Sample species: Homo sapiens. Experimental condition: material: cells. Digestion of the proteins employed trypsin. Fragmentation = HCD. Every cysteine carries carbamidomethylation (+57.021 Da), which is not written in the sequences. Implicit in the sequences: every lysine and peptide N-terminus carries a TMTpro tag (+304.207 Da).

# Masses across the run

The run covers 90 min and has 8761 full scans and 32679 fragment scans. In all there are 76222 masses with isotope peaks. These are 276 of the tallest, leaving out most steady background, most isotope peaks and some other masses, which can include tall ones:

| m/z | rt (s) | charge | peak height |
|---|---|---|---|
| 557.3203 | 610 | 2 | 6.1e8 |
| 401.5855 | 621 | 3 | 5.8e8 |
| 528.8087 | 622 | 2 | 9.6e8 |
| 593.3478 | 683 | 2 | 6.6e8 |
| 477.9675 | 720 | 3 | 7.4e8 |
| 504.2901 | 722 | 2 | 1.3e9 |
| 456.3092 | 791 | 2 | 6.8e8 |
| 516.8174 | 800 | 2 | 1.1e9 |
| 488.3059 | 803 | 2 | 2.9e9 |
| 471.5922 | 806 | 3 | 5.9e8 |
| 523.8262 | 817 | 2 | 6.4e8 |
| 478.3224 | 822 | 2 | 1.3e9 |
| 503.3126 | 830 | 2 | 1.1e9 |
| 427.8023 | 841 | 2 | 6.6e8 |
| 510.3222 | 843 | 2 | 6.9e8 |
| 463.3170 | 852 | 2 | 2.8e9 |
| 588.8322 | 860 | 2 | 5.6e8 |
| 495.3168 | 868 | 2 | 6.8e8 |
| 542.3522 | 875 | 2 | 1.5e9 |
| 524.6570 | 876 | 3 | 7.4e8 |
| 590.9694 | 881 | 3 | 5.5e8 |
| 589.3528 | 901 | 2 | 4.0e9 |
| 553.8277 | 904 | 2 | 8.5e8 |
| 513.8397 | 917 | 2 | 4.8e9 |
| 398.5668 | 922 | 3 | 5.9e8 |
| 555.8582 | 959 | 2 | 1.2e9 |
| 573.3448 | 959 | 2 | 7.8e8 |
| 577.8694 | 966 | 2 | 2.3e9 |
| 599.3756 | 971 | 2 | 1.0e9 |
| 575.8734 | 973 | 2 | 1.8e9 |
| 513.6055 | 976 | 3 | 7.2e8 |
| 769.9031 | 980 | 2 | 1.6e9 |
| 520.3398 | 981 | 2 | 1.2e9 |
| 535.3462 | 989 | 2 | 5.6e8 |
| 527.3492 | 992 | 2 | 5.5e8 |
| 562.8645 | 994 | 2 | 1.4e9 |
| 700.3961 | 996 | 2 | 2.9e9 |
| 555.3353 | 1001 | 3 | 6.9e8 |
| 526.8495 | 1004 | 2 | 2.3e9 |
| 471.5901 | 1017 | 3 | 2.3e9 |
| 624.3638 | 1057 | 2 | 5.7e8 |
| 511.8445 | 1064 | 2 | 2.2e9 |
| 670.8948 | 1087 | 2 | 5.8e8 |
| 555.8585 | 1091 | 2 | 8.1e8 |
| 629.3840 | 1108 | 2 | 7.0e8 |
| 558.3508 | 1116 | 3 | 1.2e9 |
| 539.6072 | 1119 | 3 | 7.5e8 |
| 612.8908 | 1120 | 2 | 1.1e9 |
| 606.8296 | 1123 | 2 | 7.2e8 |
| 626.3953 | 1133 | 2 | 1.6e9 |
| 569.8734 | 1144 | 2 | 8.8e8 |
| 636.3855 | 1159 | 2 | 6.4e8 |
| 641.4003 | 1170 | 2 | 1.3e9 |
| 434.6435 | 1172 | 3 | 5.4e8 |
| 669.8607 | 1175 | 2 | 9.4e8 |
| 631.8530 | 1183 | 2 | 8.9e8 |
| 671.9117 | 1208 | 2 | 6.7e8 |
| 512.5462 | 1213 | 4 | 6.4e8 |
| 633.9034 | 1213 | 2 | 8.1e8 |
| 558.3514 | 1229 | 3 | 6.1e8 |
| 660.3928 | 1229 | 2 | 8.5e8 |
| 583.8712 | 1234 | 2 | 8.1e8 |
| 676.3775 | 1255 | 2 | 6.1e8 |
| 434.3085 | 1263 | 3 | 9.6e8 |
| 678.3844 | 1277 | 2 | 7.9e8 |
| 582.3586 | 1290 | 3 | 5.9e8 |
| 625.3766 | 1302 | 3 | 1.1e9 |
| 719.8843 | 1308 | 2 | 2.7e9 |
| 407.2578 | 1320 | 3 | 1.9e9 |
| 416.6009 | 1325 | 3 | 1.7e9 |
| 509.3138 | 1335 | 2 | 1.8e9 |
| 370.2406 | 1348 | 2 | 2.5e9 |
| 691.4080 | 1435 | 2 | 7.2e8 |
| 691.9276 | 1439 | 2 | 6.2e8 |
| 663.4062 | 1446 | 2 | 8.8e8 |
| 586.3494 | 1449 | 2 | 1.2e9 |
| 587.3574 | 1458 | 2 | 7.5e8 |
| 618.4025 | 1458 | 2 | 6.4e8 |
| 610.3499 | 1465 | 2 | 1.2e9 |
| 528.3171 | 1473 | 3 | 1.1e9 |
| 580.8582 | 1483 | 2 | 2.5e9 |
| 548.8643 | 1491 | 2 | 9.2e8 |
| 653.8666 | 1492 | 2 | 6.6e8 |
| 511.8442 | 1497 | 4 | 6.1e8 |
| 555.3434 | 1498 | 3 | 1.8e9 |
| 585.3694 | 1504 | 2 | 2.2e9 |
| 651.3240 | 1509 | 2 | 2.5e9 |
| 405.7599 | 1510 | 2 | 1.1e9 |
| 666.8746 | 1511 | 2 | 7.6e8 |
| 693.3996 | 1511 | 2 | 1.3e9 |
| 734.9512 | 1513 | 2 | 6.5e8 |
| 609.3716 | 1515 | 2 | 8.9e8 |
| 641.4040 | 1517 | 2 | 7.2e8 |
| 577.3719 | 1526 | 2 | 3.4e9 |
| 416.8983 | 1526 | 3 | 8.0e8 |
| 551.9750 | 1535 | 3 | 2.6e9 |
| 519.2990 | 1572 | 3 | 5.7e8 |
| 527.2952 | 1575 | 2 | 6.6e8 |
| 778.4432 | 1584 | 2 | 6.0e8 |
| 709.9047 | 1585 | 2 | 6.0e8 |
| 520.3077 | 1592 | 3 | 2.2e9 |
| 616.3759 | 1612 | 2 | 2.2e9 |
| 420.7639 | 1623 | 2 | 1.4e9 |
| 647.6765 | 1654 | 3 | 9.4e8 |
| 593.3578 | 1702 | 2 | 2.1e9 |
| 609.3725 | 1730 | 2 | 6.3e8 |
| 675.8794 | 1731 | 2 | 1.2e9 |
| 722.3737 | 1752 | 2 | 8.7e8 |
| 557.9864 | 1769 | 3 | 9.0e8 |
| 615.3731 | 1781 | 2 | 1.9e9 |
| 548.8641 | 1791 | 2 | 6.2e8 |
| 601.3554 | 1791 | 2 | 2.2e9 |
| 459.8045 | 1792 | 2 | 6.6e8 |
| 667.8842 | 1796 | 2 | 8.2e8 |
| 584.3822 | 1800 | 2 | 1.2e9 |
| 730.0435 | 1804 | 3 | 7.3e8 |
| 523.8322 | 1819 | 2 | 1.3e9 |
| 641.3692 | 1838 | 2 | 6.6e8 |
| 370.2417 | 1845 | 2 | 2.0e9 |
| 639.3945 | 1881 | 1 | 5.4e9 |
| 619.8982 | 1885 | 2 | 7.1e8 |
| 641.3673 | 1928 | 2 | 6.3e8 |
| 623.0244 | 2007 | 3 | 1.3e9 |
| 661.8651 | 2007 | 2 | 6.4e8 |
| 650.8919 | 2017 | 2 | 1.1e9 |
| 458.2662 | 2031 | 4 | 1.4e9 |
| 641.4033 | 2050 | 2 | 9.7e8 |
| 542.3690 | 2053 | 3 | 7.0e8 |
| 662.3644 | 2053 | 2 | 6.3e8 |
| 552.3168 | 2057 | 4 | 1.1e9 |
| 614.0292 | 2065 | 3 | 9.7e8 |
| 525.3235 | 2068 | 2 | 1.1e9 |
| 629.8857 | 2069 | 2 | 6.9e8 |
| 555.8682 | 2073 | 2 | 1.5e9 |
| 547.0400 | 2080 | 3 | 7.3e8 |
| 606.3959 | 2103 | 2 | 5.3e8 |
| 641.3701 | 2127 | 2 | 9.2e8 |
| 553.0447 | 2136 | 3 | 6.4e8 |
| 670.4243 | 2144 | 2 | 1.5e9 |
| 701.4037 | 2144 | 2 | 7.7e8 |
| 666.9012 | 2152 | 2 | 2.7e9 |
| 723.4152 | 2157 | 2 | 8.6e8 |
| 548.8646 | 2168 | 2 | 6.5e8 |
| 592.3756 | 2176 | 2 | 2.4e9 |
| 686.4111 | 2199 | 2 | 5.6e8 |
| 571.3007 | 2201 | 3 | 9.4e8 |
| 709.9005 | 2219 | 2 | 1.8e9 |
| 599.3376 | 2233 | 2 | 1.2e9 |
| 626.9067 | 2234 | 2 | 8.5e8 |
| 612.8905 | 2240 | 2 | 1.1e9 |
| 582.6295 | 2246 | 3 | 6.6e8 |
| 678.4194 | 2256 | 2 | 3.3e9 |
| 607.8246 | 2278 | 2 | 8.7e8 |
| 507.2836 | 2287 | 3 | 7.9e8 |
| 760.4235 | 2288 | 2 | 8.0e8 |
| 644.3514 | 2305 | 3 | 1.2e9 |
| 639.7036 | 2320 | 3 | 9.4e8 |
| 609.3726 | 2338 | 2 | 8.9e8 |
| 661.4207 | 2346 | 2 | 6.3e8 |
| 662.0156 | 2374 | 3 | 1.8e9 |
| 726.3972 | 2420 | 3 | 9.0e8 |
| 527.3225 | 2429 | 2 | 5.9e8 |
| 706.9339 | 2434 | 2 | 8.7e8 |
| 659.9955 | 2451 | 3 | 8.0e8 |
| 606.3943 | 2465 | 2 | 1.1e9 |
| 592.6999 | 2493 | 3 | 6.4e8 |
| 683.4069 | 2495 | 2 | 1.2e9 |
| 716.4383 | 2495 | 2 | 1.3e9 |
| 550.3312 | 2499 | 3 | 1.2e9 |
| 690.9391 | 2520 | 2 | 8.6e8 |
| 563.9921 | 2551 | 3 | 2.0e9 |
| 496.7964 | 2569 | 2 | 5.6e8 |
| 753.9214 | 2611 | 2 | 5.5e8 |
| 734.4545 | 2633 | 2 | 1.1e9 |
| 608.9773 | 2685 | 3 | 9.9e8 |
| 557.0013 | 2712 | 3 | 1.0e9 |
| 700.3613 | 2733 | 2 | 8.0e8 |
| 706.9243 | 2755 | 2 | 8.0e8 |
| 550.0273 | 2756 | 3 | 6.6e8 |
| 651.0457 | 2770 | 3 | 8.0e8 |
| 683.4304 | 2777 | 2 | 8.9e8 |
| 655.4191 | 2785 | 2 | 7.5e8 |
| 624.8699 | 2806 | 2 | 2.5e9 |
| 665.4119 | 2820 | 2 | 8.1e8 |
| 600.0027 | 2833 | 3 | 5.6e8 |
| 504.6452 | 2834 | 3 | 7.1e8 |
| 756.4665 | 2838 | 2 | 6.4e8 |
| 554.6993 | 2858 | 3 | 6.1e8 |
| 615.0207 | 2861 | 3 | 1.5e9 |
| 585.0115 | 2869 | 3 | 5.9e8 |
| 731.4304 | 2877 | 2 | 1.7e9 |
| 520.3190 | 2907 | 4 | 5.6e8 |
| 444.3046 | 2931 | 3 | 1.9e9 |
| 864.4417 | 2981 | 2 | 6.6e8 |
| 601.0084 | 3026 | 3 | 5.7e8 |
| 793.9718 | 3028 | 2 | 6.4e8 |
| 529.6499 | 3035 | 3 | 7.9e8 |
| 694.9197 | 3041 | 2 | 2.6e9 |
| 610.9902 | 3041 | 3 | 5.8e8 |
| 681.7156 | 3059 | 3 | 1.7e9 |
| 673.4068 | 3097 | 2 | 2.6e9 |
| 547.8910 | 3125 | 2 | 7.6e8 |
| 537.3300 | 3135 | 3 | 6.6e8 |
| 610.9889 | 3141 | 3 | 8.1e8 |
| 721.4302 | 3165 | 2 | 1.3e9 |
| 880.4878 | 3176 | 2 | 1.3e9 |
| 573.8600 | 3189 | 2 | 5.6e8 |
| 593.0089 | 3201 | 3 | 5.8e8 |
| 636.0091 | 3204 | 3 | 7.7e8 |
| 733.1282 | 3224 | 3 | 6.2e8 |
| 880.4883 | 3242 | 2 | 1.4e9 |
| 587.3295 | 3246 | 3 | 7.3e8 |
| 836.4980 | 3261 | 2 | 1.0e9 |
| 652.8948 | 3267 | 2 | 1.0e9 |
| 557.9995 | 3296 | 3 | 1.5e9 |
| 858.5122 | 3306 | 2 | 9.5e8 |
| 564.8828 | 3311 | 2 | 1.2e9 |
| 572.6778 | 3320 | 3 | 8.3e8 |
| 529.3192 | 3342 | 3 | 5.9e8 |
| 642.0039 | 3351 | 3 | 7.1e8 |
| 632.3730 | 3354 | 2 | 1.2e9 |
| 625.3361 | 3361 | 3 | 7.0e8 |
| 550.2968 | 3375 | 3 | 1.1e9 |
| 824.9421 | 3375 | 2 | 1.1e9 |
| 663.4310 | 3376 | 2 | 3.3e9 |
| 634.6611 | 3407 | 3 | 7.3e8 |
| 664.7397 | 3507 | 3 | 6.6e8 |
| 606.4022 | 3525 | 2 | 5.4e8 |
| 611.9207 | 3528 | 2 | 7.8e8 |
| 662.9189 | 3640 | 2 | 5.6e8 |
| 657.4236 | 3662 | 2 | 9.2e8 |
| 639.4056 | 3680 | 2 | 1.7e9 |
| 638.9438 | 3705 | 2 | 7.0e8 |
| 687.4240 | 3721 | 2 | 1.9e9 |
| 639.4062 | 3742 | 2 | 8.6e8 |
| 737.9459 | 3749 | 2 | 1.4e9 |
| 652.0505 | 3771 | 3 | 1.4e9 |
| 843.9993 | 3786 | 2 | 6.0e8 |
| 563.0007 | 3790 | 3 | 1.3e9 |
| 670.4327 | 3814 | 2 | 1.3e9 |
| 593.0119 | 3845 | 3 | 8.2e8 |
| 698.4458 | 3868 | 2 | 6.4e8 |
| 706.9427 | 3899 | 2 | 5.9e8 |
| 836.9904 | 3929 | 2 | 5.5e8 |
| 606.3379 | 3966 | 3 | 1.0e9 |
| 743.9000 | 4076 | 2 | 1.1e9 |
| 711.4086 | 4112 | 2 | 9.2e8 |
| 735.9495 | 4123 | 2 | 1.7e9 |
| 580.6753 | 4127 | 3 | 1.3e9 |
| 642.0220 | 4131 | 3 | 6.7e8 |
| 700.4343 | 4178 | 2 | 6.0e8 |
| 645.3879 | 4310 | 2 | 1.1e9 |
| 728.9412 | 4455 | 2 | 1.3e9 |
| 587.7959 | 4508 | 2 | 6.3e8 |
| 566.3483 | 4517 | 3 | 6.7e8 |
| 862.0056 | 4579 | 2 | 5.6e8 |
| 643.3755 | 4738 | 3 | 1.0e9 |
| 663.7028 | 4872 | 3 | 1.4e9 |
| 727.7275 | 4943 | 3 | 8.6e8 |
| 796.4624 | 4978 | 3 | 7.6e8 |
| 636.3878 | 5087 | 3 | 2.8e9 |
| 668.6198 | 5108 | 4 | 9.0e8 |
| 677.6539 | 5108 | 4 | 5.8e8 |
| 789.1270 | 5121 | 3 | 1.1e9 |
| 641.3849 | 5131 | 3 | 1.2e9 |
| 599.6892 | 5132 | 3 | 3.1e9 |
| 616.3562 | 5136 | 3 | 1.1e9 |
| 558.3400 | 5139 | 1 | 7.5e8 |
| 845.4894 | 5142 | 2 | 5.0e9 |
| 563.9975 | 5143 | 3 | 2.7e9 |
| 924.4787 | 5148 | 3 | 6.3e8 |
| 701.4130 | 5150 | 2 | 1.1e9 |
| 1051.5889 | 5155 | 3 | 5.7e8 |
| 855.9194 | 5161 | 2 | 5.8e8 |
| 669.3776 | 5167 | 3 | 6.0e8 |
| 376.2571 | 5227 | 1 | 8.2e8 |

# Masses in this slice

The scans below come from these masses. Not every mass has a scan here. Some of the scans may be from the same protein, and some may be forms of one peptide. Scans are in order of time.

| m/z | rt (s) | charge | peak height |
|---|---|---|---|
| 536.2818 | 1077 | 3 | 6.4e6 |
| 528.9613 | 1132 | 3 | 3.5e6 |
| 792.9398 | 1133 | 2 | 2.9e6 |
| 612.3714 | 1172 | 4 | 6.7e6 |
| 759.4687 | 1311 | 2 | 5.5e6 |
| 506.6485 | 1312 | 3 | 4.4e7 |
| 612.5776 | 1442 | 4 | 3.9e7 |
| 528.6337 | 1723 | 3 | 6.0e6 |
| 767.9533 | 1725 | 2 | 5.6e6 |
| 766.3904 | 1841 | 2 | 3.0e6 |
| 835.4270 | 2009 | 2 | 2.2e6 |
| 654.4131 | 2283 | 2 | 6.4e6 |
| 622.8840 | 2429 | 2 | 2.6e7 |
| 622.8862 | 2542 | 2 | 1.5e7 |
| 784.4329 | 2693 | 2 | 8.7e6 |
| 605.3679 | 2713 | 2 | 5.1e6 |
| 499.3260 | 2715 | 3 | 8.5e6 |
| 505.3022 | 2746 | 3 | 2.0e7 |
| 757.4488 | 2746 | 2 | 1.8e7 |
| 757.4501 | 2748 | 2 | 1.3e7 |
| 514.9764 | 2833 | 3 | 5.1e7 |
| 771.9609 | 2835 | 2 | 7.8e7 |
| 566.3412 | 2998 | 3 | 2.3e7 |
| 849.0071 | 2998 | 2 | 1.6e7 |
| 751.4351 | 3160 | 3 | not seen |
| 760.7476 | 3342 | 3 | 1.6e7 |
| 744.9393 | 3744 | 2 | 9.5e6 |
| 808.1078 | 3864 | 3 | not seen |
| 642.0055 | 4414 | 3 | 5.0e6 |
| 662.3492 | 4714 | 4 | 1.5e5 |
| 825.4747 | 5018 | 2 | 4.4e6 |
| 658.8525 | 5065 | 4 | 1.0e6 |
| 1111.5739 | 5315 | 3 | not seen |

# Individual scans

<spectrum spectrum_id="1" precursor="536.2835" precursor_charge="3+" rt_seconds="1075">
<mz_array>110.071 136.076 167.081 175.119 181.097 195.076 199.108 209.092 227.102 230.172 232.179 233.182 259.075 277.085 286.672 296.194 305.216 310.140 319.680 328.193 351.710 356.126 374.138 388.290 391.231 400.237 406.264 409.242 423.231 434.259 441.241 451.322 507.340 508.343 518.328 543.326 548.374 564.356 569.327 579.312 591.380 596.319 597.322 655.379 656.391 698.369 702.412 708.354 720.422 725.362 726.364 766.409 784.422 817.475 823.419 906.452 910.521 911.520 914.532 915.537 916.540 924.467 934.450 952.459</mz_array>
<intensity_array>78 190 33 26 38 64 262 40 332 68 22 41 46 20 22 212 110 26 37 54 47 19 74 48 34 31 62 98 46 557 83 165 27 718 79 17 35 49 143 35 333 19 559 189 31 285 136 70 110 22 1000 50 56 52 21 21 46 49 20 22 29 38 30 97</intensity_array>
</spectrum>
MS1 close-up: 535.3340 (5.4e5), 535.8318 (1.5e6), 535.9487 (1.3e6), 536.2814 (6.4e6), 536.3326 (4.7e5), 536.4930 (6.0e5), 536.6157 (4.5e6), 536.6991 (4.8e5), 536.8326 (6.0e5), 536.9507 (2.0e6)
Interpretation: EYEPEM(ox)GK
Confidence in the match: almost certain, 99%
Lower-ranked matches: none
Fragment ions: 136.076 imm Y, 199.108 EP-28 internal, 209.092 EP-18 internal, 227.102 EP internal, 259.075 EM(ox)-18 internal, 277.085 EM(ox) internal, 296.194 y3-64^2+, 305.216 cleaved tag, 319.680 y3-17^2+, 328.193 y3^2+, 356.126 PEM(ox)-18 internal, 374.138 PEM(ox) internal, 406.264 a1, 409.242 y5-64^2+, 434.259 b1, 441.241 y5^2+, 451.322 y1, 508.343 y2, 569.327 a2, 579.312 b2-18, 591.380 y3-64, 597.322 b2, 655.379 y3, 698.369 a3, 708.354 b3-18, 720.422 y4-64, 726.364 b3, 766.409 y4-18, 784.422 y4, 817.475 y5-64, 823.419 b4, 924.467 a5, 934.450 b5-18, 952.459 b5

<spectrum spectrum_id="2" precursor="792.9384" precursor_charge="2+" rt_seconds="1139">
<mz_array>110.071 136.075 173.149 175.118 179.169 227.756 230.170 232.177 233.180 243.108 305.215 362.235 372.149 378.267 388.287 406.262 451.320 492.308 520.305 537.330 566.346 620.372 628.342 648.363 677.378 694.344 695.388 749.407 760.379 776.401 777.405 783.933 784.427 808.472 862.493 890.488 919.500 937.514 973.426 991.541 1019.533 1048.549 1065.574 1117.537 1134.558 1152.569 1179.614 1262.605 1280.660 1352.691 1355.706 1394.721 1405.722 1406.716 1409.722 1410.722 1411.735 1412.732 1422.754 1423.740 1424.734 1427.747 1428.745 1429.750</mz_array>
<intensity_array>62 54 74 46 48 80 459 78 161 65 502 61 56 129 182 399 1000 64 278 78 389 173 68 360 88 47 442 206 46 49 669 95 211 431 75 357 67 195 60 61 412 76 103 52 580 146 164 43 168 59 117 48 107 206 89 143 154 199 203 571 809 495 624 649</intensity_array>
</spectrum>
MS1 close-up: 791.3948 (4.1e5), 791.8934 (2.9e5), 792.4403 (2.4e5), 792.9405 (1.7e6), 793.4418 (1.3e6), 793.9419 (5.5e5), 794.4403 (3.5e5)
Interpretation: TNQELEDK
Confidence in the match: almost certain, 99%
Lower-ranked matches: none
Fragment ions: 243.108 NQ internal, 305.215 cleaved tag, 372.149 NQE internal, 378.267 a1, 406.262 b1, 451.320 y1, 492.308 a2, 520.305 b2, 566.346 y2, 620.372 a3, 648.363 b3, 677.378 y3-18, 695.388 y3, 749.407 a4, 760.379 b4-17, 777.405 b4, 783.933 prec-18^2+, 784.427 prec-17^2+, 808.472 y4, 862.493 a5, 890.488 b5, 919.500 y5-18, 937.514 y5, 991.541 a6, 1019.533 b6, 1048.549 y6-17, 1065.574 y6, 1117.537 b7-17, 1134.558 b7, 1179.614 y7

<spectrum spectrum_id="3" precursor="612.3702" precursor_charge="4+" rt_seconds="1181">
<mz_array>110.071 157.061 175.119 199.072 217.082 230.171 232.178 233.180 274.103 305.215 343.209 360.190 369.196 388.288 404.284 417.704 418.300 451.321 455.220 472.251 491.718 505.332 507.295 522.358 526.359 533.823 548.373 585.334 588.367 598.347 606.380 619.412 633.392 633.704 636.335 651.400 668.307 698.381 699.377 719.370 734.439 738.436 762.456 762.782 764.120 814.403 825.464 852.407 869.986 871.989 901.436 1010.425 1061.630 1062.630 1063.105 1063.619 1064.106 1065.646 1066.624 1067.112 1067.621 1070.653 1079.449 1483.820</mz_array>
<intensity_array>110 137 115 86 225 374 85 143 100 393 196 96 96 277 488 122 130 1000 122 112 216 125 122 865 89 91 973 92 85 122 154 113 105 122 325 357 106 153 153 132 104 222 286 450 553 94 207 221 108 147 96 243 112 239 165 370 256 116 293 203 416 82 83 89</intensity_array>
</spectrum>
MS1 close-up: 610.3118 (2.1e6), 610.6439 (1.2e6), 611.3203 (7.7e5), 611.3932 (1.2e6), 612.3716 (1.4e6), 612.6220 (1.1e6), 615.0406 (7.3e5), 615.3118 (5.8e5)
Interpretation: KAEEEAEAKPK
Confidence in the match: almost certain, 98%
Lower-ranked matches: none
Fragment ions: 305.215 cleaved tag, 451.321 y1, 526.359 y4^2+, 533.823 b4^2+, 548.373 y2, 598.347 b5^2+, 633.392 EAK internal, 633.704 b9^3+, 698.381 b7^2+, 1066.624 b4

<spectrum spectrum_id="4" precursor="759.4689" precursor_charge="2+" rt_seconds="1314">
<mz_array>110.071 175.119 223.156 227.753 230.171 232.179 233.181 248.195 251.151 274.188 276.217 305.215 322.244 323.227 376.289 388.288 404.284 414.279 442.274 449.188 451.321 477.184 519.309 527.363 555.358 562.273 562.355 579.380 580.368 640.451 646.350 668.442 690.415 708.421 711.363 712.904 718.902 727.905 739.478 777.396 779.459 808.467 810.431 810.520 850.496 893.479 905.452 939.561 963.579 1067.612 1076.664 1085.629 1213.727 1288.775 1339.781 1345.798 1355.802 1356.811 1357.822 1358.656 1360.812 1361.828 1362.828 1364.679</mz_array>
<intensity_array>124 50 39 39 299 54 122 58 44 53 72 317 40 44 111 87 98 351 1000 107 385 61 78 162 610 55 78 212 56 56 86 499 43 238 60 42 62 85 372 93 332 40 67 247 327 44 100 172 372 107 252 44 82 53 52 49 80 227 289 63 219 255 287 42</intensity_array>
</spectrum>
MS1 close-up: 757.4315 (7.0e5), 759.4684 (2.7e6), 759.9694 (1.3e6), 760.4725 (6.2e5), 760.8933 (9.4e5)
Interpretation: HILAAEQK
Confidence in the match: almost certain, 99%
Lower-ranked matches: none
Fragment ions: 110.071 imm H, 305.215 cleaved tag, 414.279 a1, 442.274 b1, 451.321 y1, 527.363 a2, 555.358 b2, 562.355 y2-17, 579.380 y2, 640.451 a3, 668.442 b3, 690.415 y3-18, 708.421 y3, 739.478 b4, 779.459 y4, 810.520 b5, 850.496 y5, 939.561 b6, 963.579 y6, 1067.612 b7, 1076.664 y7

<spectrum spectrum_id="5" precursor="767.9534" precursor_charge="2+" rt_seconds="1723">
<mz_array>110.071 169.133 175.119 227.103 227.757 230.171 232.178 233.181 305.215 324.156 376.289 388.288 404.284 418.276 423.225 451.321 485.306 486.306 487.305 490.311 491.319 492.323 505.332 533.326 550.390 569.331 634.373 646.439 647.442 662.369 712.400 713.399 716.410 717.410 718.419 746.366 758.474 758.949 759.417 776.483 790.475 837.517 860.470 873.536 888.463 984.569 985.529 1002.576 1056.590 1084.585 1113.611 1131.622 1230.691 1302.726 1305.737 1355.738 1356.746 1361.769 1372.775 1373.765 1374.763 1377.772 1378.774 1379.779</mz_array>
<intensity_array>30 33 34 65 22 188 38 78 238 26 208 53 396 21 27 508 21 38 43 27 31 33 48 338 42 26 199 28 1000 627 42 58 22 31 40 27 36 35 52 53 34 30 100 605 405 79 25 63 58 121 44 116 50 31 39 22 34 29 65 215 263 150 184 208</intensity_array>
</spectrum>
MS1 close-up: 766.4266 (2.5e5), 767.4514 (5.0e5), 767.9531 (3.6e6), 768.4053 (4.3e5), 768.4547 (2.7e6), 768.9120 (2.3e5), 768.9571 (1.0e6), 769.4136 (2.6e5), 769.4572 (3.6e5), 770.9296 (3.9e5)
Interpretation: VEEPEPVK
Confidence in the match: almost certain, 99%
Lower-ranked matches: none
Fragment ions: 227.103 EP internal, 305.215 cleaved tag, 324.156 PEP internal, 376.289 a1, 404.284 b1, 423.225 PEPV internal, 451.321 y1, 505.332 a2, 533.326 b2, 550.390 y2, 634.373 a3, 647.442 y3, 662.369 b3, 758.474 y4-18, 758.949 prec-18^2+, 759.417 b4, 776.483 y4, 860.470 a5, 873.536 y5, 888.463 b5, 984.569 y6-18, 1002.576 y6, 1056.590 a7, 1084.585 b7, 1113.611 y7-18, 1131.622 y7

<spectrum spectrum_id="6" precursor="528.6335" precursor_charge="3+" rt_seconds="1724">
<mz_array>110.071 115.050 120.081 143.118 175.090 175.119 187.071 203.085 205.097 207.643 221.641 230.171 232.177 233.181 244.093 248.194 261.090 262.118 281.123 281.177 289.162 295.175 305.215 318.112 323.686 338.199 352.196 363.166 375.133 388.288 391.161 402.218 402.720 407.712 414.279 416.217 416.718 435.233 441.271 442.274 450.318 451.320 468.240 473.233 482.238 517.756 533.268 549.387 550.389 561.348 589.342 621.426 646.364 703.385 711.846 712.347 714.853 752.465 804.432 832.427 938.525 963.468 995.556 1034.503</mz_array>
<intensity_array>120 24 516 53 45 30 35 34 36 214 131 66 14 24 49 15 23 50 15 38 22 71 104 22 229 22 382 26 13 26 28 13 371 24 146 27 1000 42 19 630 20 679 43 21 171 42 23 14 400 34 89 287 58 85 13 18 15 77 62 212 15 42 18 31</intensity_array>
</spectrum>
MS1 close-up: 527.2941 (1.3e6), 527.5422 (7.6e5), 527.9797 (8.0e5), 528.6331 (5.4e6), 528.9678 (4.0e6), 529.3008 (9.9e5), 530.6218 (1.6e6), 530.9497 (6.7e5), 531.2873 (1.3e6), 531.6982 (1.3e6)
Interpretation: HFGGEMAVK
Confidence in the match: almost certain, 99%
Lower-ranked matches: none
Fragment ions: 110.071 imm H, 115.050 GG internal, 120.081 imm F, 175.090 MA-28 internal, 187.071 GE internal, 203.085 MA internal, 205.097 FG internal, 221.641 b1^2+, 244.093 GGE internal, 261.090 EM internal, 262.118 FGG internal, 295.175 b2^2+, 305.215 cleaved tag, 318.112 GEM internal, 323.686 b3^2+, 352.196 b4^2+, 375.133 GGEM internal, 391.161 FGGE internal, 407.712 b5-18^2+, 414.279 a1, 416.718 b5^2+, 442.274 b1, 451.320 y1, 473.233 b6-18^2+, 482.238 b6^2+, 517.756 b7^2+, 550.389 y2, 561.348 a2, 589.342 b2, 621.426 y3, 646.364 b3, 703.385 b4, 752.465 y4, 804.432 a5, 832.427 b5, 938.525 y6, 963.468 b6, 995.556 y7, 1034.503 b7

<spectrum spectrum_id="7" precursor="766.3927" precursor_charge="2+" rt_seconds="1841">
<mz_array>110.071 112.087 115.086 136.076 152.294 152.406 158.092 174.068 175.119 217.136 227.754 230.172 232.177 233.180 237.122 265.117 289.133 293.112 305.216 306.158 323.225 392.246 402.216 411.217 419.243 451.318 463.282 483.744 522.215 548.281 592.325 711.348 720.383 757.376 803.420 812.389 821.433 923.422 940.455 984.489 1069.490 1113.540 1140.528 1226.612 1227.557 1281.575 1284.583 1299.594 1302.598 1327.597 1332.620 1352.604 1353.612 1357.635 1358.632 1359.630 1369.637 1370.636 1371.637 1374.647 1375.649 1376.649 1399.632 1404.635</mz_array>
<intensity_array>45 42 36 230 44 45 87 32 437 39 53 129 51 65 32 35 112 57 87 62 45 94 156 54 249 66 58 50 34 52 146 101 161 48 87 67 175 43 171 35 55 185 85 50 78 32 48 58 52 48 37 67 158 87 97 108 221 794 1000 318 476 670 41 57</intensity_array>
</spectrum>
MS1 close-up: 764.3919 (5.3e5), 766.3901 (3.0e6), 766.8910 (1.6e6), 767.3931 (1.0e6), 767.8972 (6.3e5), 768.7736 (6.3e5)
Interpretation: SAEQTYELMR
Confidence in the match: almost certain, 99%
Lower-ranked matches: none
Fragment ions: 112.087 imm R-17, 136.076 imm Y, 158.092 y1-17, 175.119 y1, 289.133 y2-17, 305.216 cleaved tag, 306.158 y2, 392.246 b1, 402.216 y3-17, 419.243 y3, 463.282 b2, 522.215 EQTY internal, 548.281 y4, 592.325 b3, 711.348 y5, 720.383 b4, 757.376 prec-18^2+, 803.420 b5-18, 812.389 y6, 821.433 b5, 923.422 y7-17, 940.455 y7, 984.489 b6, 1069.490 y8, 1113.540 b7, 1140.528 y9, 1226.612 b8

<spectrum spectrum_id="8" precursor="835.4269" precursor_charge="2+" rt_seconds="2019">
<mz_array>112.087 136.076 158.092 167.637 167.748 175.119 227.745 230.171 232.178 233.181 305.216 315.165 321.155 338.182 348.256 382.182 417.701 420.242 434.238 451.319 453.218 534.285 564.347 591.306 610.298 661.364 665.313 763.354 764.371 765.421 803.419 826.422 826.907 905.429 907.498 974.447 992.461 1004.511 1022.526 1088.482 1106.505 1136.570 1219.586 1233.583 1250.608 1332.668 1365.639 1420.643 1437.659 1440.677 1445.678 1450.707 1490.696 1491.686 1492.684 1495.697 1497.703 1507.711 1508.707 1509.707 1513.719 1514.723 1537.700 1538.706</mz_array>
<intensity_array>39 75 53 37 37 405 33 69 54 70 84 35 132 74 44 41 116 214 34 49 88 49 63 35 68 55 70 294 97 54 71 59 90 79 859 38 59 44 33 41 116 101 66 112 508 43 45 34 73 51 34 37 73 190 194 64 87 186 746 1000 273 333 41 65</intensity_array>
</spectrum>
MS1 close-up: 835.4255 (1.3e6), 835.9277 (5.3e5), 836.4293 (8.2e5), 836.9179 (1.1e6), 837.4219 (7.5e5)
Interpretation: DNGGDAASNLLYR
Confidence in the match: almost certain, 99%
Lower-ranked matches: none
Fragment ions: 112.087 imm R-17, 136.076 imm Y, 158.092 y1-17, 175.119 y1, 305.216 cleaved tag, 315.165 SNL internal, 321.155 y2-17, 338.182 y2, 420.242 b1, 434.238 y3-17, 534.285 b2, 564.347 y4, 591.306 b3, 661.364 y5-17, 763.354 b5, 765.421 y6, 826.422 prec-18^2+, 826.907 prec-17^2+, 905.429 b7, 907.498 y8, 974.447 b8-18, 992.461 b8, 1004.511 y9-18, 1022.526 y9, 1088.482 b9-18, 1106.505 b9, 1136.570 y11, 1219.586 b10, 1233.583 y12-17, 1250.608 y12, 1332.668 b11

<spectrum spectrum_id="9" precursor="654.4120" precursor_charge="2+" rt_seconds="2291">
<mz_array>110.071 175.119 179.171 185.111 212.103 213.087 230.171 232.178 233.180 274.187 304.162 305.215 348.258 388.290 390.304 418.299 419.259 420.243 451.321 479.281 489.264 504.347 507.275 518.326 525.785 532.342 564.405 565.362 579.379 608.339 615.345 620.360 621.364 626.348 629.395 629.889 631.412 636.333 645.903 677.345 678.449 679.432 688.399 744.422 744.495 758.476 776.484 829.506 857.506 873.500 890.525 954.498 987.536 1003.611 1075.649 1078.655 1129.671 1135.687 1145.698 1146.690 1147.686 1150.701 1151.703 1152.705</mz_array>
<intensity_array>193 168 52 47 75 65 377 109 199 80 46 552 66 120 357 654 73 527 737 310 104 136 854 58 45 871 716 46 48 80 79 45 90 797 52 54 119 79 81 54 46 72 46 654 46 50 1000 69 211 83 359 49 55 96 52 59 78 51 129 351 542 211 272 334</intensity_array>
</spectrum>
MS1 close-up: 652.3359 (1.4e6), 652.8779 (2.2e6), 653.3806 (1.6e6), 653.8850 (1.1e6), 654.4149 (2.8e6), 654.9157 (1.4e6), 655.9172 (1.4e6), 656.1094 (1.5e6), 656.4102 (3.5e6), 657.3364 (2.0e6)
Interpretation: IGGDLPK
Confidence in the match: less likely, 30%
Lower-ranked matches: IIGGDPK (less likely, 10%); IGGDPLK (less likely, 5%)
Fragment ions under the best match: 305.215 cleaved tag, 390.304 a1, 418.299 b1, 451.321 y1, 504.347 a3, 532.342 b3, 645.903 prec-17^2+, 758.476 y4-18, 776.484 y4, 829.506 a6, 857.506 b6, 873.500 y6-17, 890.525 y6

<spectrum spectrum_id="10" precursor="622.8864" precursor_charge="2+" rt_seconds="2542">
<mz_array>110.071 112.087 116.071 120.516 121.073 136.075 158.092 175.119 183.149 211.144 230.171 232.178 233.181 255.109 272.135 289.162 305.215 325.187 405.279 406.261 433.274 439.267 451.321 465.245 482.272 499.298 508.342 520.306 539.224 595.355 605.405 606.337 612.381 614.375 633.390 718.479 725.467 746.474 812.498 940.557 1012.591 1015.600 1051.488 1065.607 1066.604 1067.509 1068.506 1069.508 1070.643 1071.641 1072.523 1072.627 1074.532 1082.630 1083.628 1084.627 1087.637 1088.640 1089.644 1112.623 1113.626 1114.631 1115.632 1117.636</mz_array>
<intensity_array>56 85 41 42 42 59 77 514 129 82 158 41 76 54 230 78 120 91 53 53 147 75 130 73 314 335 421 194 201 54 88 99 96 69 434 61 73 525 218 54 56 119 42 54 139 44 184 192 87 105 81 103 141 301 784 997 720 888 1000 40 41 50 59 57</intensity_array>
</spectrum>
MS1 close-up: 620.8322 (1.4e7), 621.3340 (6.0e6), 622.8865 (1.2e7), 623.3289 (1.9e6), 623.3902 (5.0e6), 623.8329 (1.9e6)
Interpretation: QSLLPINR
Confidence in the match: almost certain, 99%
Lower-ranked matches: none
Fragment ions: 112.087 imm R-17, 158.092 y1-17, 175.119 y1, 272.135 y2-17, 289.162 y2, 305.215 cleaved tag, 325.187 PIN internal, 405.279 a1, 433.274 b1, 482.272 y4-17, 499.298 y4, 520.306 b2, 595.355 y5-17, 612.381 y5, 614.375 prec-17^2+, 633.390 b3, 718.479 a4, 725.467 y6, 746.474 b4, 812.498 y7, 1070.643 b7, 1071.641 b7 M+1

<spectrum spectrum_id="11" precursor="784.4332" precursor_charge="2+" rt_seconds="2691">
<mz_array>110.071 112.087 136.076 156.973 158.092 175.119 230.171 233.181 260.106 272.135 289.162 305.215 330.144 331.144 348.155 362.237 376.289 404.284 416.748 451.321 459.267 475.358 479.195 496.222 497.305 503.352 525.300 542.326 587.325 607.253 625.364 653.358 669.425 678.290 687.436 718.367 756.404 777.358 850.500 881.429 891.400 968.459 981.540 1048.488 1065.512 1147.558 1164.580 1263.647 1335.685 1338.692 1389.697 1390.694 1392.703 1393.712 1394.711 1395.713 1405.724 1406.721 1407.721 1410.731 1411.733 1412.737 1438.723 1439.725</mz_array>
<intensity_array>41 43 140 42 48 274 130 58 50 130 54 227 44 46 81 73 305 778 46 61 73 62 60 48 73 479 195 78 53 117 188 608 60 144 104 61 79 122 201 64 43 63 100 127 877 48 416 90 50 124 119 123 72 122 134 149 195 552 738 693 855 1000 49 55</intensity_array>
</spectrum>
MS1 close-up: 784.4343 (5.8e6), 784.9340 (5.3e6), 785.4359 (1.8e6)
Interpretation: VVPSYMQAVNR
Confidence in the match: almost certain, 99%
Lower-ranked matches: none
Fragment ions: 112.087 imm R-17, 136.076 imm Y, 158.092 y1-17, 175.119 y1, 272.135 y2-17, 289.162 y2, 305.215 cleaved tag, 330.144 PSY-18 internal, 331.144 MQA internal, 348.155 PSY internal, 376.289 a1, 404.284 b1, 459.267 y4, 475.358 a2, 479.195 PSYM internal, 503.352 b2, 587.325 y5, 607.253 PSYMQ internal, 669.425 b4-18, 678.290 PSYMQA internal, 687.436 b4, 718.367 y6, 850.500 b5, 881.429 y7, 968.459 y8, 981.540 b6, 1048.488 y9-17, 1065.512 y9, 1147.558 y10-17, 1164.580 y10

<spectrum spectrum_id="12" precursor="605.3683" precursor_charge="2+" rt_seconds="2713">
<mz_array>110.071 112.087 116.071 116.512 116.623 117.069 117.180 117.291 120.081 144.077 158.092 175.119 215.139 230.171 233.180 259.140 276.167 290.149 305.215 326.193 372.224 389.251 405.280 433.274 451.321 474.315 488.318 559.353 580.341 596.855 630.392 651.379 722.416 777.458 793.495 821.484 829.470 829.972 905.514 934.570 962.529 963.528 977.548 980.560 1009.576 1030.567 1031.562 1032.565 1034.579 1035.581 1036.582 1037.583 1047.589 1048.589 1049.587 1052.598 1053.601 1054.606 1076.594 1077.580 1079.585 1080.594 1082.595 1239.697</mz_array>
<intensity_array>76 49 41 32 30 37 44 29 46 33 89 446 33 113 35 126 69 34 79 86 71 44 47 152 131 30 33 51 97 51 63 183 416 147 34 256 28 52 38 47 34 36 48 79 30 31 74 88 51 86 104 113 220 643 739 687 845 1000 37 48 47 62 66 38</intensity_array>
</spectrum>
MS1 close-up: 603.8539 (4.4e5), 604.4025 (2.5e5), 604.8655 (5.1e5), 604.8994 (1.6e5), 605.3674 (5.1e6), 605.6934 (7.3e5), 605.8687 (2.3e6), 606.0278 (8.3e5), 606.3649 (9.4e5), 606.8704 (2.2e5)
Interpretation: QFAAVLTR
Confidence in the match: almost certain, 99%
Lower-ranked matches: none
Fragment ions: 112.087 imm R-17, 120.081 imm F, 158.092 y1-17, 175.119 y1, 259.140 y2-17, 276.167 y2, 290.149 FAA internal, 305.215 cleaved tag, 372.224 y3-17, 389.251 y3, 405.280 a1, 433.274 b1, 488.318 y4, 559.353 y5, 580.341 b2, 596.855 prec-17^2+, 630.392 y6, 651.379 b3, 722.416 b4, 777.458 y7, 821.484 b5, 934.570 b6

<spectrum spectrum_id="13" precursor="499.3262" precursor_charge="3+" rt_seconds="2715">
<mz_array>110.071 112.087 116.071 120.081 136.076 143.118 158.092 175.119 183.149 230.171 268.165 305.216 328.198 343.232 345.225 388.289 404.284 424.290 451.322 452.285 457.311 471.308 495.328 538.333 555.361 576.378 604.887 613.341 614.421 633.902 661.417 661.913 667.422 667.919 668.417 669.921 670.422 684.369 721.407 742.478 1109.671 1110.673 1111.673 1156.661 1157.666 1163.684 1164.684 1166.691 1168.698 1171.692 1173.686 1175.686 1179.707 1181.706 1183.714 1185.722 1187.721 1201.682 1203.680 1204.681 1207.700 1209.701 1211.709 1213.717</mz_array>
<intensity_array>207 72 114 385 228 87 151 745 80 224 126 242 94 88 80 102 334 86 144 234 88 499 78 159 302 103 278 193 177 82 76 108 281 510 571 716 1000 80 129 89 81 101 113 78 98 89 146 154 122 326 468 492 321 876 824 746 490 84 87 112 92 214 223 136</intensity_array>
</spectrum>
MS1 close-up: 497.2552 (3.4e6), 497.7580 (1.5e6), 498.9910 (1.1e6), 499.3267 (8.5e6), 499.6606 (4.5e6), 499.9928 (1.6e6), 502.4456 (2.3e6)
Interpretation: FGKPLGIR
Confidence in the match: almost certain, 99%
Lower-ranked matches: none
Fragment ions: 112.087 imm R-17, 120.081 imm F, 158.092 y1-17, 175.119 y1, 268.165 PLG internal, 305.216 cleaved tag, 328.198 y3-17, 345.225 y3, 424.290 a1, 452.285 b1, 471.308 b3^2+, 538.333 y5-17, 555.361 y5, 576.378 b5^2+, 604.887 b6^2+

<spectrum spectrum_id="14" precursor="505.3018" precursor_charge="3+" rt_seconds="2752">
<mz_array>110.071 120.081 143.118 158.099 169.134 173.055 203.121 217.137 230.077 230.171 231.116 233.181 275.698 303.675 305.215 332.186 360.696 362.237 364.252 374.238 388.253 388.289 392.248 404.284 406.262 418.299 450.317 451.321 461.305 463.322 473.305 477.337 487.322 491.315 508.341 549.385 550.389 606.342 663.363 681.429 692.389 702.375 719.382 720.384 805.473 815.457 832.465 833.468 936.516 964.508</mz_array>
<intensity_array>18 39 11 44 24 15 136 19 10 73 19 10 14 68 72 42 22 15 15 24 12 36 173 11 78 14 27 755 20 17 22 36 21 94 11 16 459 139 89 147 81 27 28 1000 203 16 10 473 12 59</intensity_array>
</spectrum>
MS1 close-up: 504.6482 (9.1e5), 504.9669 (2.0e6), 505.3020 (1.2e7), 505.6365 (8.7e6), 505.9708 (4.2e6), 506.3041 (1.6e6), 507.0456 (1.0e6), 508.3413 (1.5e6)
Interpretation: SVDGGLMVK
Confidence in the match: almost certain, 99%
Lower-ranked matches: none
Fragment ions: 173.055 DG internal, 203.121 MV-28 internal, 230.077 DGG internal, 231.116 MV internal, 275.698 y2^2+, 305.215 cleaved tag, 364.252 a1, 392.248 b1, 451.321 y1, 463.322 a2, 473.305 b2-18, 491.315 b2, 550.389 y2, 606.342 b3, 663.363 b4, 681.429 y3, 692.389 a5, 702.375 b5-18, 720.384 b5, 805.473 a6, 815.457 b6-18, 833.468 b6, 936.516 a7, 964.508 b7

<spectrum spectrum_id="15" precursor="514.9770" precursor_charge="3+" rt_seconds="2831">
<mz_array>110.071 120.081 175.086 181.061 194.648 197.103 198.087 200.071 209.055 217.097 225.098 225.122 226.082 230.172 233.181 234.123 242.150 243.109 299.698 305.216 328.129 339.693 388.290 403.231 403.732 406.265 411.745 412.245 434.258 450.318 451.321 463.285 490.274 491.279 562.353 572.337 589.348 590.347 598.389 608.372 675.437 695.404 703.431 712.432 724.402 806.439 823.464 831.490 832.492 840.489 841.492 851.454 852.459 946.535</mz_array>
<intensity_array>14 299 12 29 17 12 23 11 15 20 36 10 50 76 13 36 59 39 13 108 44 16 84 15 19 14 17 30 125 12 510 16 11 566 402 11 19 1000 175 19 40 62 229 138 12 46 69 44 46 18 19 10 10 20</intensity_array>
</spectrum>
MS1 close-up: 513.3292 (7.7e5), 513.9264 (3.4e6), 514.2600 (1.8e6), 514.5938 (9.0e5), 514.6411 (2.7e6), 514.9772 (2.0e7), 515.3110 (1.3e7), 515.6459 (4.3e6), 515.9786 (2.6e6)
Interpretation: EGVIQNFK
Confidence in the match: almost certain, 99%
Lower-ranked matches: none
Fragment ions: 120.081 imm F, 242.150 IQ internal, 243.109 QN internal, 299.698 y2^2+, 305.216 cleaved tag, 406.265 a1, 434.258 b1, 451.321 y1, 463.285 a2, 491.279 b2, 562.353 a3, 572.337 b3-18, 590.347 b3, 598.389 y2, 675.437 a4, 695.404 y3-17, 703.431 b4, 712.432 y3, 823.464 y4-17, 831.490 b5, 832.492 b5 M+1, 840.489 y4, 841.492 y4 M+1

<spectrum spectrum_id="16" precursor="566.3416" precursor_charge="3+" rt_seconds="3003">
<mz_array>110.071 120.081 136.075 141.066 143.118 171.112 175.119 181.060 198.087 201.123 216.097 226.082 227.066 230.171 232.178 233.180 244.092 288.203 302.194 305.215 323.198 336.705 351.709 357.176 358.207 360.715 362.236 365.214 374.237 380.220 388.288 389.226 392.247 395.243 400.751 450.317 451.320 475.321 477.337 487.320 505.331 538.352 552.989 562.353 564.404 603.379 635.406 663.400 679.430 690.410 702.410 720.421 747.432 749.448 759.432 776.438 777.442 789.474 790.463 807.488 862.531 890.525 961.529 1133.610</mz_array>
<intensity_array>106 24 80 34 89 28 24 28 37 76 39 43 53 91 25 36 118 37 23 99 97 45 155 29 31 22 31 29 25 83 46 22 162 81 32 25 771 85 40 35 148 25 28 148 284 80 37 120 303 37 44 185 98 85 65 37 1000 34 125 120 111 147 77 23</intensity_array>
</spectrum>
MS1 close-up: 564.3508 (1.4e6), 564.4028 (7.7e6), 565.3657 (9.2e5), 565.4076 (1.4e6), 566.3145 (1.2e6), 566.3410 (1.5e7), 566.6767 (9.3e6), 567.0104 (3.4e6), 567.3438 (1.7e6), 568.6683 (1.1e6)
Interpretation: SIGTGGIQDLK
Confidence in the match: almost certain, 99%
Lower-ranked matches: none
Fragment ions: 143.118 IG-28 internal, 171.112 IG internal, 198.087 GTG-18 internal, 216.097 GTG internal, 244.092 QD internal, 305.215 cleaved tag, 357.176 IQD internal, 392.247 b1, 395.243 y4-18^2+, 451.320 y1, 477.337 a2, 487.320 b2-18, 505.331 b2, 562.353 b3, 564.404 y2, 635.406 a4, 663.400 b4, 679.430 y3, 702.410 b5-18, 720.421 b5, 749.448 a6, 759.432 b6-18, 777.442 b6, 789.474 y4-18, 790.463 y4-17, 807.488 y4, 862.531 a7, 890.525 b7, 1133.610 b9

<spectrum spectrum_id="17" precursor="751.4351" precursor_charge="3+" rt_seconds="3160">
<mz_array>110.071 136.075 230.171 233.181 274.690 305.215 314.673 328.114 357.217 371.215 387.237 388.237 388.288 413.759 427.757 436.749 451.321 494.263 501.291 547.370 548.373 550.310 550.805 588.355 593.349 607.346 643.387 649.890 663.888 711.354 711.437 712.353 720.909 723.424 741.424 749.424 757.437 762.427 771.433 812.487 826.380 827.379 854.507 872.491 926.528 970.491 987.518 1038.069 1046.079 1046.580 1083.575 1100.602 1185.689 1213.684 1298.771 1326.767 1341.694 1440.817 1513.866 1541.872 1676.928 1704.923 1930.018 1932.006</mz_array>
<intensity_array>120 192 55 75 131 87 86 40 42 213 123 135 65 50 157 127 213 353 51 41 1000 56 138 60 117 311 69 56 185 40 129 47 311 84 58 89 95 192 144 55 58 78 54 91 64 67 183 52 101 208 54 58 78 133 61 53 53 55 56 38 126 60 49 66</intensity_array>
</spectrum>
Interpretation: QARPDDLLINTYPK
Confidence in the match: almost certain, 99%
Lower-ranked matches: none
Fragment ions: 136.075 imm Y, 274.690 y2^2+, 305.215 cleaved tag, 328.114 PDD internal, 436.749 b5^2+, 451.321 y1, 494.263 b6^2+, 548.373 y2, 550.805 b7^2+, 607.346 b8^2+, 643.387 b3-17, 663.888 b9^2+, 711.437 y3, 720.909 b10^2+, 762.427 b11-18^2+, 771.433 b11^2+, 812.487 y4, 872.491 b5, 926.528 y5, 970.491 b6-17, 987.518 b6, 1083.575 b7-17, 1100.602 b7, 1185.689 a8, 1213.684 b8, 1298.771 a9, 1326.767 b9, 1440.817 b10, 1513.866 a11, 1541.872 b11, 1676.928 a12, 1704.923 b12

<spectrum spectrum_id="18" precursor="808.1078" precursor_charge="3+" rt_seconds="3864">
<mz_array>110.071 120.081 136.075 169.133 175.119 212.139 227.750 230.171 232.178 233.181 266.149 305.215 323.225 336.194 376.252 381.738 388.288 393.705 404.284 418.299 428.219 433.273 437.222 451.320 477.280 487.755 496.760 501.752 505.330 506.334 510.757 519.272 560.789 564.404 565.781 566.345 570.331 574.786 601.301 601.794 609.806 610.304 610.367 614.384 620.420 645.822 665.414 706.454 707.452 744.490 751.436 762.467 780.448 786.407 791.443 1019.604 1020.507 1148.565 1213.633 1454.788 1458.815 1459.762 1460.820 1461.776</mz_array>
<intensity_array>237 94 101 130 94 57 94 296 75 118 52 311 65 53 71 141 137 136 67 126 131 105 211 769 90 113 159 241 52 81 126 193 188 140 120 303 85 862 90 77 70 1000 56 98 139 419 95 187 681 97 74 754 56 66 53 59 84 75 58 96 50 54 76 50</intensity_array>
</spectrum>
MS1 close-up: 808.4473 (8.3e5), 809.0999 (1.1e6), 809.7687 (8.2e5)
Interpretation: QHTDSFQAALGSLPVDK
Confidence in the match: highly likely, 90%
Lower-ranked matches: none
Fragment ions: 110.071 imm H, 120.081 imm F, 305.215 cleaved tag, 336.194 b3^2+, 381.738 y4^2+, 393.705 b4^2+, 428.219 b5-18^2+, 433.273 b1, 437.222 b5^2+, 451.320 y1, 501.752 b6-18^2+, 510.757 b6^2+, 565.781 b7-18^2+, 566.345 y2, 570.331 b2, 574.786 b7^2+, 601.301 b8-18^2+, 601.794 b8-17^2+, 610.304 b8^2+, 645.822 b9^2+, 665.414 y3, 762.467 y4, 786.407 b4, 1019.604 y7, 1020.507 b6, 1148.565 b7

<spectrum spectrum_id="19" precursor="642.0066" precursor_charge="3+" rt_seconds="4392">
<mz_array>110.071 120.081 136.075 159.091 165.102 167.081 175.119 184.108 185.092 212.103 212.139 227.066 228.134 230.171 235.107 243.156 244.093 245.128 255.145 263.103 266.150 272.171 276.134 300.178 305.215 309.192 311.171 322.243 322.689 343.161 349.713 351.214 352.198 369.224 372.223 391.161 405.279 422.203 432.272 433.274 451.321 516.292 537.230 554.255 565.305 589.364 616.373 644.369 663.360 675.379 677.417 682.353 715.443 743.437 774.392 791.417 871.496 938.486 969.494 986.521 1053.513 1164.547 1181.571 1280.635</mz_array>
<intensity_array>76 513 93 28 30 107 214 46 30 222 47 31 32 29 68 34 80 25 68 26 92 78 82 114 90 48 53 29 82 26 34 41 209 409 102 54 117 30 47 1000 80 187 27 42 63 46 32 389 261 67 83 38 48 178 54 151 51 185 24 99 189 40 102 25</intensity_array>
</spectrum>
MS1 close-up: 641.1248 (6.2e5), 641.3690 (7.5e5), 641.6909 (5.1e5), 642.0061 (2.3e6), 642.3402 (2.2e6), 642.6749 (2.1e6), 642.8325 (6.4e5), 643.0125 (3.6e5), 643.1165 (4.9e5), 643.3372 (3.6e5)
Interpretation: QPNVQDFQFFPPR
Confidence in the match: almost certain, 99%
Lower-ranked matches: none
Fragment ions: 120.081 imm F, 175.119 y1, 184.108 PN-28 internal, 212.103 PN internal, 228.134 VQ internal, 235.107 DF-28 internal, 244.093 QD internal, 245.128 FP internal, 255.145 y2-17, 263.103 DF internal, 272.171 y2, 276.134 FQ internal, 305.215 cleaved tag, 311.171 PNV internal, 343.161 VQD internal, 351.214 y3-18, 352.198 y3-17, 369.224 y3, 391.161 QDF internal, 405.279 a1, 433.274 b1, 516.292 y4, 554.255 PNVQD internal, 616.373 a3, 644.369 b3, 663.360 y5, 715.443 a4, 743.437 b4, 774.392 y6-17, 791.417 y6, 871.496 b5, 938.486 y7, 969.494 b6-17, 986.521 b6, 1053.513 y8, 1164.547 y9-17, 1181.571 y9, 1280.635 y10

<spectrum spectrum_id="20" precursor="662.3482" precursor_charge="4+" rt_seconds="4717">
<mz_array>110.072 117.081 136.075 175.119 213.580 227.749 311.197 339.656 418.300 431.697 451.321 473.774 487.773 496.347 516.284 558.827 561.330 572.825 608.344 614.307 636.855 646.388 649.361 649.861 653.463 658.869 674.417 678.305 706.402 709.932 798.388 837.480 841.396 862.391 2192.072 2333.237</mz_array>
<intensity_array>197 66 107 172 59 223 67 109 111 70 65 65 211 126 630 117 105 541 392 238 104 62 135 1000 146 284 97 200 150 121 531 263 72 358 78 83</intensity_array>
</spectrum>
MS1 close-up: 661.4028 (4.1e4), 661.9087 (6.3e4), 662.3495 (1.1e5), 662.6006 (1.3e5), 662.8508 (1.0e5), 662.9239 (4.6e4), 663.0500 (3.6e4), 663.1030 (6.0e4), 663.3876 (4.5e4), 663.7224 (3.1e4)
Interpretation: QGAIYHGLATLLNQPSPM(ox)MQR
Confidence in the match: about even, 50%
Lower-ranked matches: QGAIYHGLATLLNQPSPMM(ox)QR (about even, 50%)
The doubt is over which residue is modified.
Fragment ions under the best match: 110.072 imm H, 136.075 imm Y, 175.119 y1, 339.656 y5^2+, 431.697 y7^2+, 487.773 b6^2+, 516.284 b7^2+, 561.330 b3, 572.825 b8^2+, 608.344 b9^2+, 614.307 y5-64, 649.861 b10-18^2+, 658.869 b10^2+, 674.417 b4, 678.305 y5, 706.402 b11-18^2+, 798.388 y7-64, 837.480 b5, 862.391 y7

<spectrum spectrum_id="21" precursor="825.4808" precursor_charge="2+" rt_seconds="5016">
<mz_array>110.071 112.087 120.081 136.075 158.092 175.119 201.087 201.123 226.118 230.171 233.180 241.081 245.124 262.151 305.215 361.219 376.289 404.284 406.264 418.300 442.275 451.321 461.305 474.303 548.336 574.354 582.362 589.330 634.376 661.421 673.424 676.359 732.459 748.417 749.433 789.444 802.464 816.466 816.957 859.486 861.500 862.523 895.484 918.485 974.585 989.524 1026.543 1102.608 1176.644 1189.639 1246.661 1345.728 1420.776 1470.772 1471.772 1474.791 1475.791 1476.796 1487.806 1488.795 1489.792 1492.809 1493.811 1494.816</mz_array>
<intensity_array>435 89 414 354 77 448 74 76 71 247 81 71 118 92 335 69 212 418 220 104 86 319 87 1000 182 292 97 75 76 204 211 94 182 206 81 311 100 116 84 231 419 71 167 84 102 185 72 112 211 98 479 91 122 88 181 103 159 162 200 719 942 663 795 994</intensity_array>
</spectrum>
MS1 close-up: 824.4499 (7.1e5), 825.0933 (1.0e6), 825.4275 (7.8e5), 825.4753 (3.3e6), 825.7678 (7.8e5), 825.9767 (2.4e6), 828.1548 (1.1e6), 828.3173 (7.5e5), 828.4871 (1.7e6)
Interpretation: VGSIAELSDLVSR
Confidence in the match: highly likely, 90%
Lower-ranked matches: none
Fragment ions: 112.087 imm R-17, 158.092 y1-17, 175.119 y1, 245.124 y2-17, 262.151 y2, 305.215 cleaved tag, 361.219 y3, 376.289 a1, 404.284 b1, 461.305 b2, 474.303 y4, 548.336 b3, 589.330 y5, 661.421 b4, 676.359 y6, 732.459 b5, 789.444 y7, 816.466 prec-18^2+, 816.957 prec-17^2+, 861.500 b6, 918.485 y8, 974.585 b7, 989.524 y9, 1102.608 y10, 1176.644 b9, 1189.639 y11, 1246.661 y12

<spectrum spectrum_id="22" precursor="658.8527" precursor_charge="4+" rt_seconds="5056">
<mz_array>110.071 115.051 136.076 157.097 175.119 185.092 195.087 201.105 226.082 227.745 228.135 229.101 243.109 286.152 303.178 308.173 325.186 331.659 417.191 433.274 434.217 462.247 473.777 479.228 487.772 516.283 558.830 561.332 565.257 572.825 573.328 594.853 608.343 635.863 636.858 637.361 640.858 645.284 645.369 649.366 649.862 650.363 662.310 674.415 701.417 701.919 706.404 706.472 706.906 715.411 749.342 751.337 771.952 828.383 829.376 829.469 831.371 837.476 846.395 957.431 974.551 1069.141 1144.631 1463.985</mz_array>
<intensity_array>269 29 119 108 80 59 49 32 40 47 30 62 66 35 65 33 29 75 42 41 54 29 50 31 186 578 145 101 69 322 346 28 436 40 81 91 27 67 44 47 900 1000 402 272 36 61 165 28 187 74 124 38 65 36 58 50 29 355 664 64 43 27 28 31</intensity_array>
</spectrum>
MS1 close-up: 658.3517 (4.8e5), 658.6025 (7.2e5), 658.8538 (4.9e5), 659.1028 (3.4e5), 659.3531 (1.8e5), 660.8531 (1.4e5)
Interpretation: QGAIYHGLATLLNQPSPMMQR isolated at M+2
Confidence in the match: more likely than not, 80%
Lower-ranked matches: QGAIYHGLATLLN(deam)QPSPMMQR isolated at M+1 (less likely, 20%)
The extra dalton could be deamidation or an isotope peak.
Fragment ions under the best match: 110.071 imm H, 136.076 imm Y, 157.097 PS-28 internal, 175.119 y1, 185.092 PS internal, 195.087 HG internal, 201.105 PM-28 internal, 228.135 LN internal, 229.101 PM internal, 243.109 NQ internal, 286.152 y2-17, 303.178 y2, 308.173 HGL internal, 331.659 y5^2+, 417.191 y3-17, 433.274 b1, 434.217 y3, 487.772 b6^2+, 516.283 b7^2+, 561.332 b3, 565.257 y4, 572.825 b8^2+, 573.328 b8^2+ M+1, 608.343 b9^2+, 645.284 y5-17, 649.862 b10-18^2+, 650.363 b10-18^2+ M+1, 662.310 y5, 674.415 b4, 706.404 b11-18^2+, 706.906 b11-18^2+ M+1, 715.411 b11^2+, 749.342 y6, 771.952 b12^2+, 828.383 y7-18, 829.376 y7-17, 837.476 b5, 846.395 y7, 957.431 y8-17

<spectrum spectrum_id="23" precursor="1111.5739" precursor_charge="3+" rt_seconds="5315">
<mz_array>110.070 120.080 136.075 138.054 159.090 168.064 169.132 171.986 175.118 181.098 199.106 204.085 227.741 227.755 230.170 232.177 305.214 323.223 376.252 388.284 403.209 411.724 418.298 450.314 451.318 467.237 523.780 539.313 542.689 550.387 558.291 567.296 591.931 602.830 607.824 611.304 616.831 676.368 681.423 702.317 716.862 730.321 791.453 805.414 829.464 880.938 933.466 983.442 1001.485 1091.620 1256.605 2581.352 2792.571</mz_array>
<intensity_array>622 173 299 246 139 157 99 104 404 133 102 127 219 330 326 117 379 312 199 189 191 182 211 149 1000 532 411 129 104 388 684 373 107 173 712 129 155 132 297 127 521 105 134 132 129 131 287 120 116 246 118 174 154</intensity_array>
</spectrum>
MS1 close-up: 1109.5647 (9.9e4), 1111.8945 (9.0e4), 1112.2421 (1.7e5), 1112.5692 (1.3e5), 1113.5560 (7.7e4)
Interpretation: none found

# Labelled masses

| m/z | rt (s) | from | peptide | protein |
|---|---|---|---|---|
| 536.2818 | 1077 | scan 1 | EYEPEM(ox)GK | ATP2A2 (or a close relative) |
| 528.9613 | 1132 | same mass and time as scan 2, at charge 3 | TNQELEDK | TJAP1 |
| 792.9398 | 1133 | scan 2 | TNQELEDK | TJAP1 |
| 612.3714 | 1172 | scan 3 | KAEEEAEAKPK | DDX23 |
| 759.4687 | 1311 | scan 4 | HILAAEQK | EXOC5 |
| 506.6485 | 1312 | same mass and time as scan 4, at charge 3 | HILAAEQK | EXOC5 |
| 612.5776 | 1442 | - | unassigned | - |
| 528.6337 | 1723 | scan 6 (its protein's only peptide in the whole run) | HFGGEMAVK | BTAF1 (rests on one peptide) |
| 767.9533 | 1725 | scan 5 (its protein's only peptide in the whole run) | VEEPEPVK | SKA1 (rests on one peptide) |
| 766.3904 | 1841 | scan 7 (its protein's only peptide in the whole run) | SAEQTYELMR | NUP85 (rests on one peptide) |
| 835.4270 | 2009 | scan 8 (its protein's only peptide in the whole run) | DNGGDAASNLLYR | KLHL36 (rests on one peptide) |
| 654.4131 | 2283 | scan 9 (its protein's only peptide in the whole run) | IGGDLPK (only a guess) | CHL1, if the peptide is right (rests on one peptide) |
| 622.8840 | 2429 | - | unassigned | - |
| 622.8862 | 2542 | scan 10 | QSLLPINR | TJAP1 |
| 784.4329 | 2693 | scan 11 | VVPSYMQAVNR | IPO4 |
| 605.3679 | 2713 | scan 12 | QFAAVLTR | IPO4 |
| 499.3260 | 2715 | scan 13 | FGKPLGIR | DDX23 |
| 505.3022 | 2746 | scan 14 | SVDGGLMVK | AFDN |
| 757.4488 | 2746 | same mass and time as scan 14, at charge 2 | SVDGGLMVK | AFDN |
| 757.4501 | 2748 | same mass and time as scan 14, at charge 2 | SVDGGLMVK | AFDN |
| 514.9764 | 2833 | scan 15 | EGVIQNFK | AFDN |
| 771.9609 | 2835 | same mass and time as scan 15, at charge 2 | EGVIQNFK | AFDN |
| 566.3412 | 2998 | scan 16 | SIGTGGIQDLK | EXOC5 |
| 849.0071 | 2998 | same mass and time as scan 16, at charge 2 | SIGTGGIQDLK | EXOC5 |
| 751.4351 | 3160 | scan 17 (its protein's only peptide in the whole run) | QARPDDLLINTYPK | SULT1A3 (rests on one peptide) |
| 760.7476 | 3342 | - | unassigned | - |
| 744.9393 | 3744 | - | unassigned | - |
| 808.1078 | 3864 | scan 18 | QHTDSFQAALGSLPVDK | IPO4 |
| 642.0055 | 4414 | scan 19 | QPNVQDFQFFPPR | SMARCA5 (or a close relative) |
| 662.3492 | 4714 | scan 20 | QGAIYHGLATLLNQPSPM(ox)MQR (site uncertain) | AFDN |
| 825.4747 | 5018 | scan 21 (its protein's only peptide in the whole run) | VGSIAELSDLVSR | ABTB3 (rests on one peptide) |
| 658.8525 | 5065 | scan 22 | QGAIYHGLATLLNQPSPMMQR isolated at M+2 (uncertain) | AFDN |
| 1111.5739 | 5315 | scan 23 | unassigned | - |

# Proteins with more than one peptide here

- Scans 2 and 10: 2 peptides of Tight junction-associated protein 1 (TJAP1, Q5JTD0). These scans cover residues 108-115 and 497-504 of its 557 residues.
- Scans 3 and 13: 2 peptides of Probable ATP-dependent RNA helicase DDX23 (DDX23, Q9BUQ8). These scans cover residues 152-162 and 491-498 of its 820 residues.
- Scans 4 and 16: 2 peptides of Exocyst complex component 5 (EXOC5, O00471). These scans cover residues 378-388 and 549-556 of its 708 residues.
- Scans 11, 12 and 18: 3 peptides of Importin-4 (IPO4, Q8TEX9). These scans cover residues 55-62, 751-761 and 1054-1070 of its 1081 residues.
- Scans 14, 15, 20 and 22: 3 peptides of Afadin (AFDN, P55196). These scans cover residues 151-158, 512-520 and 1092-1112 of its 1824 residues.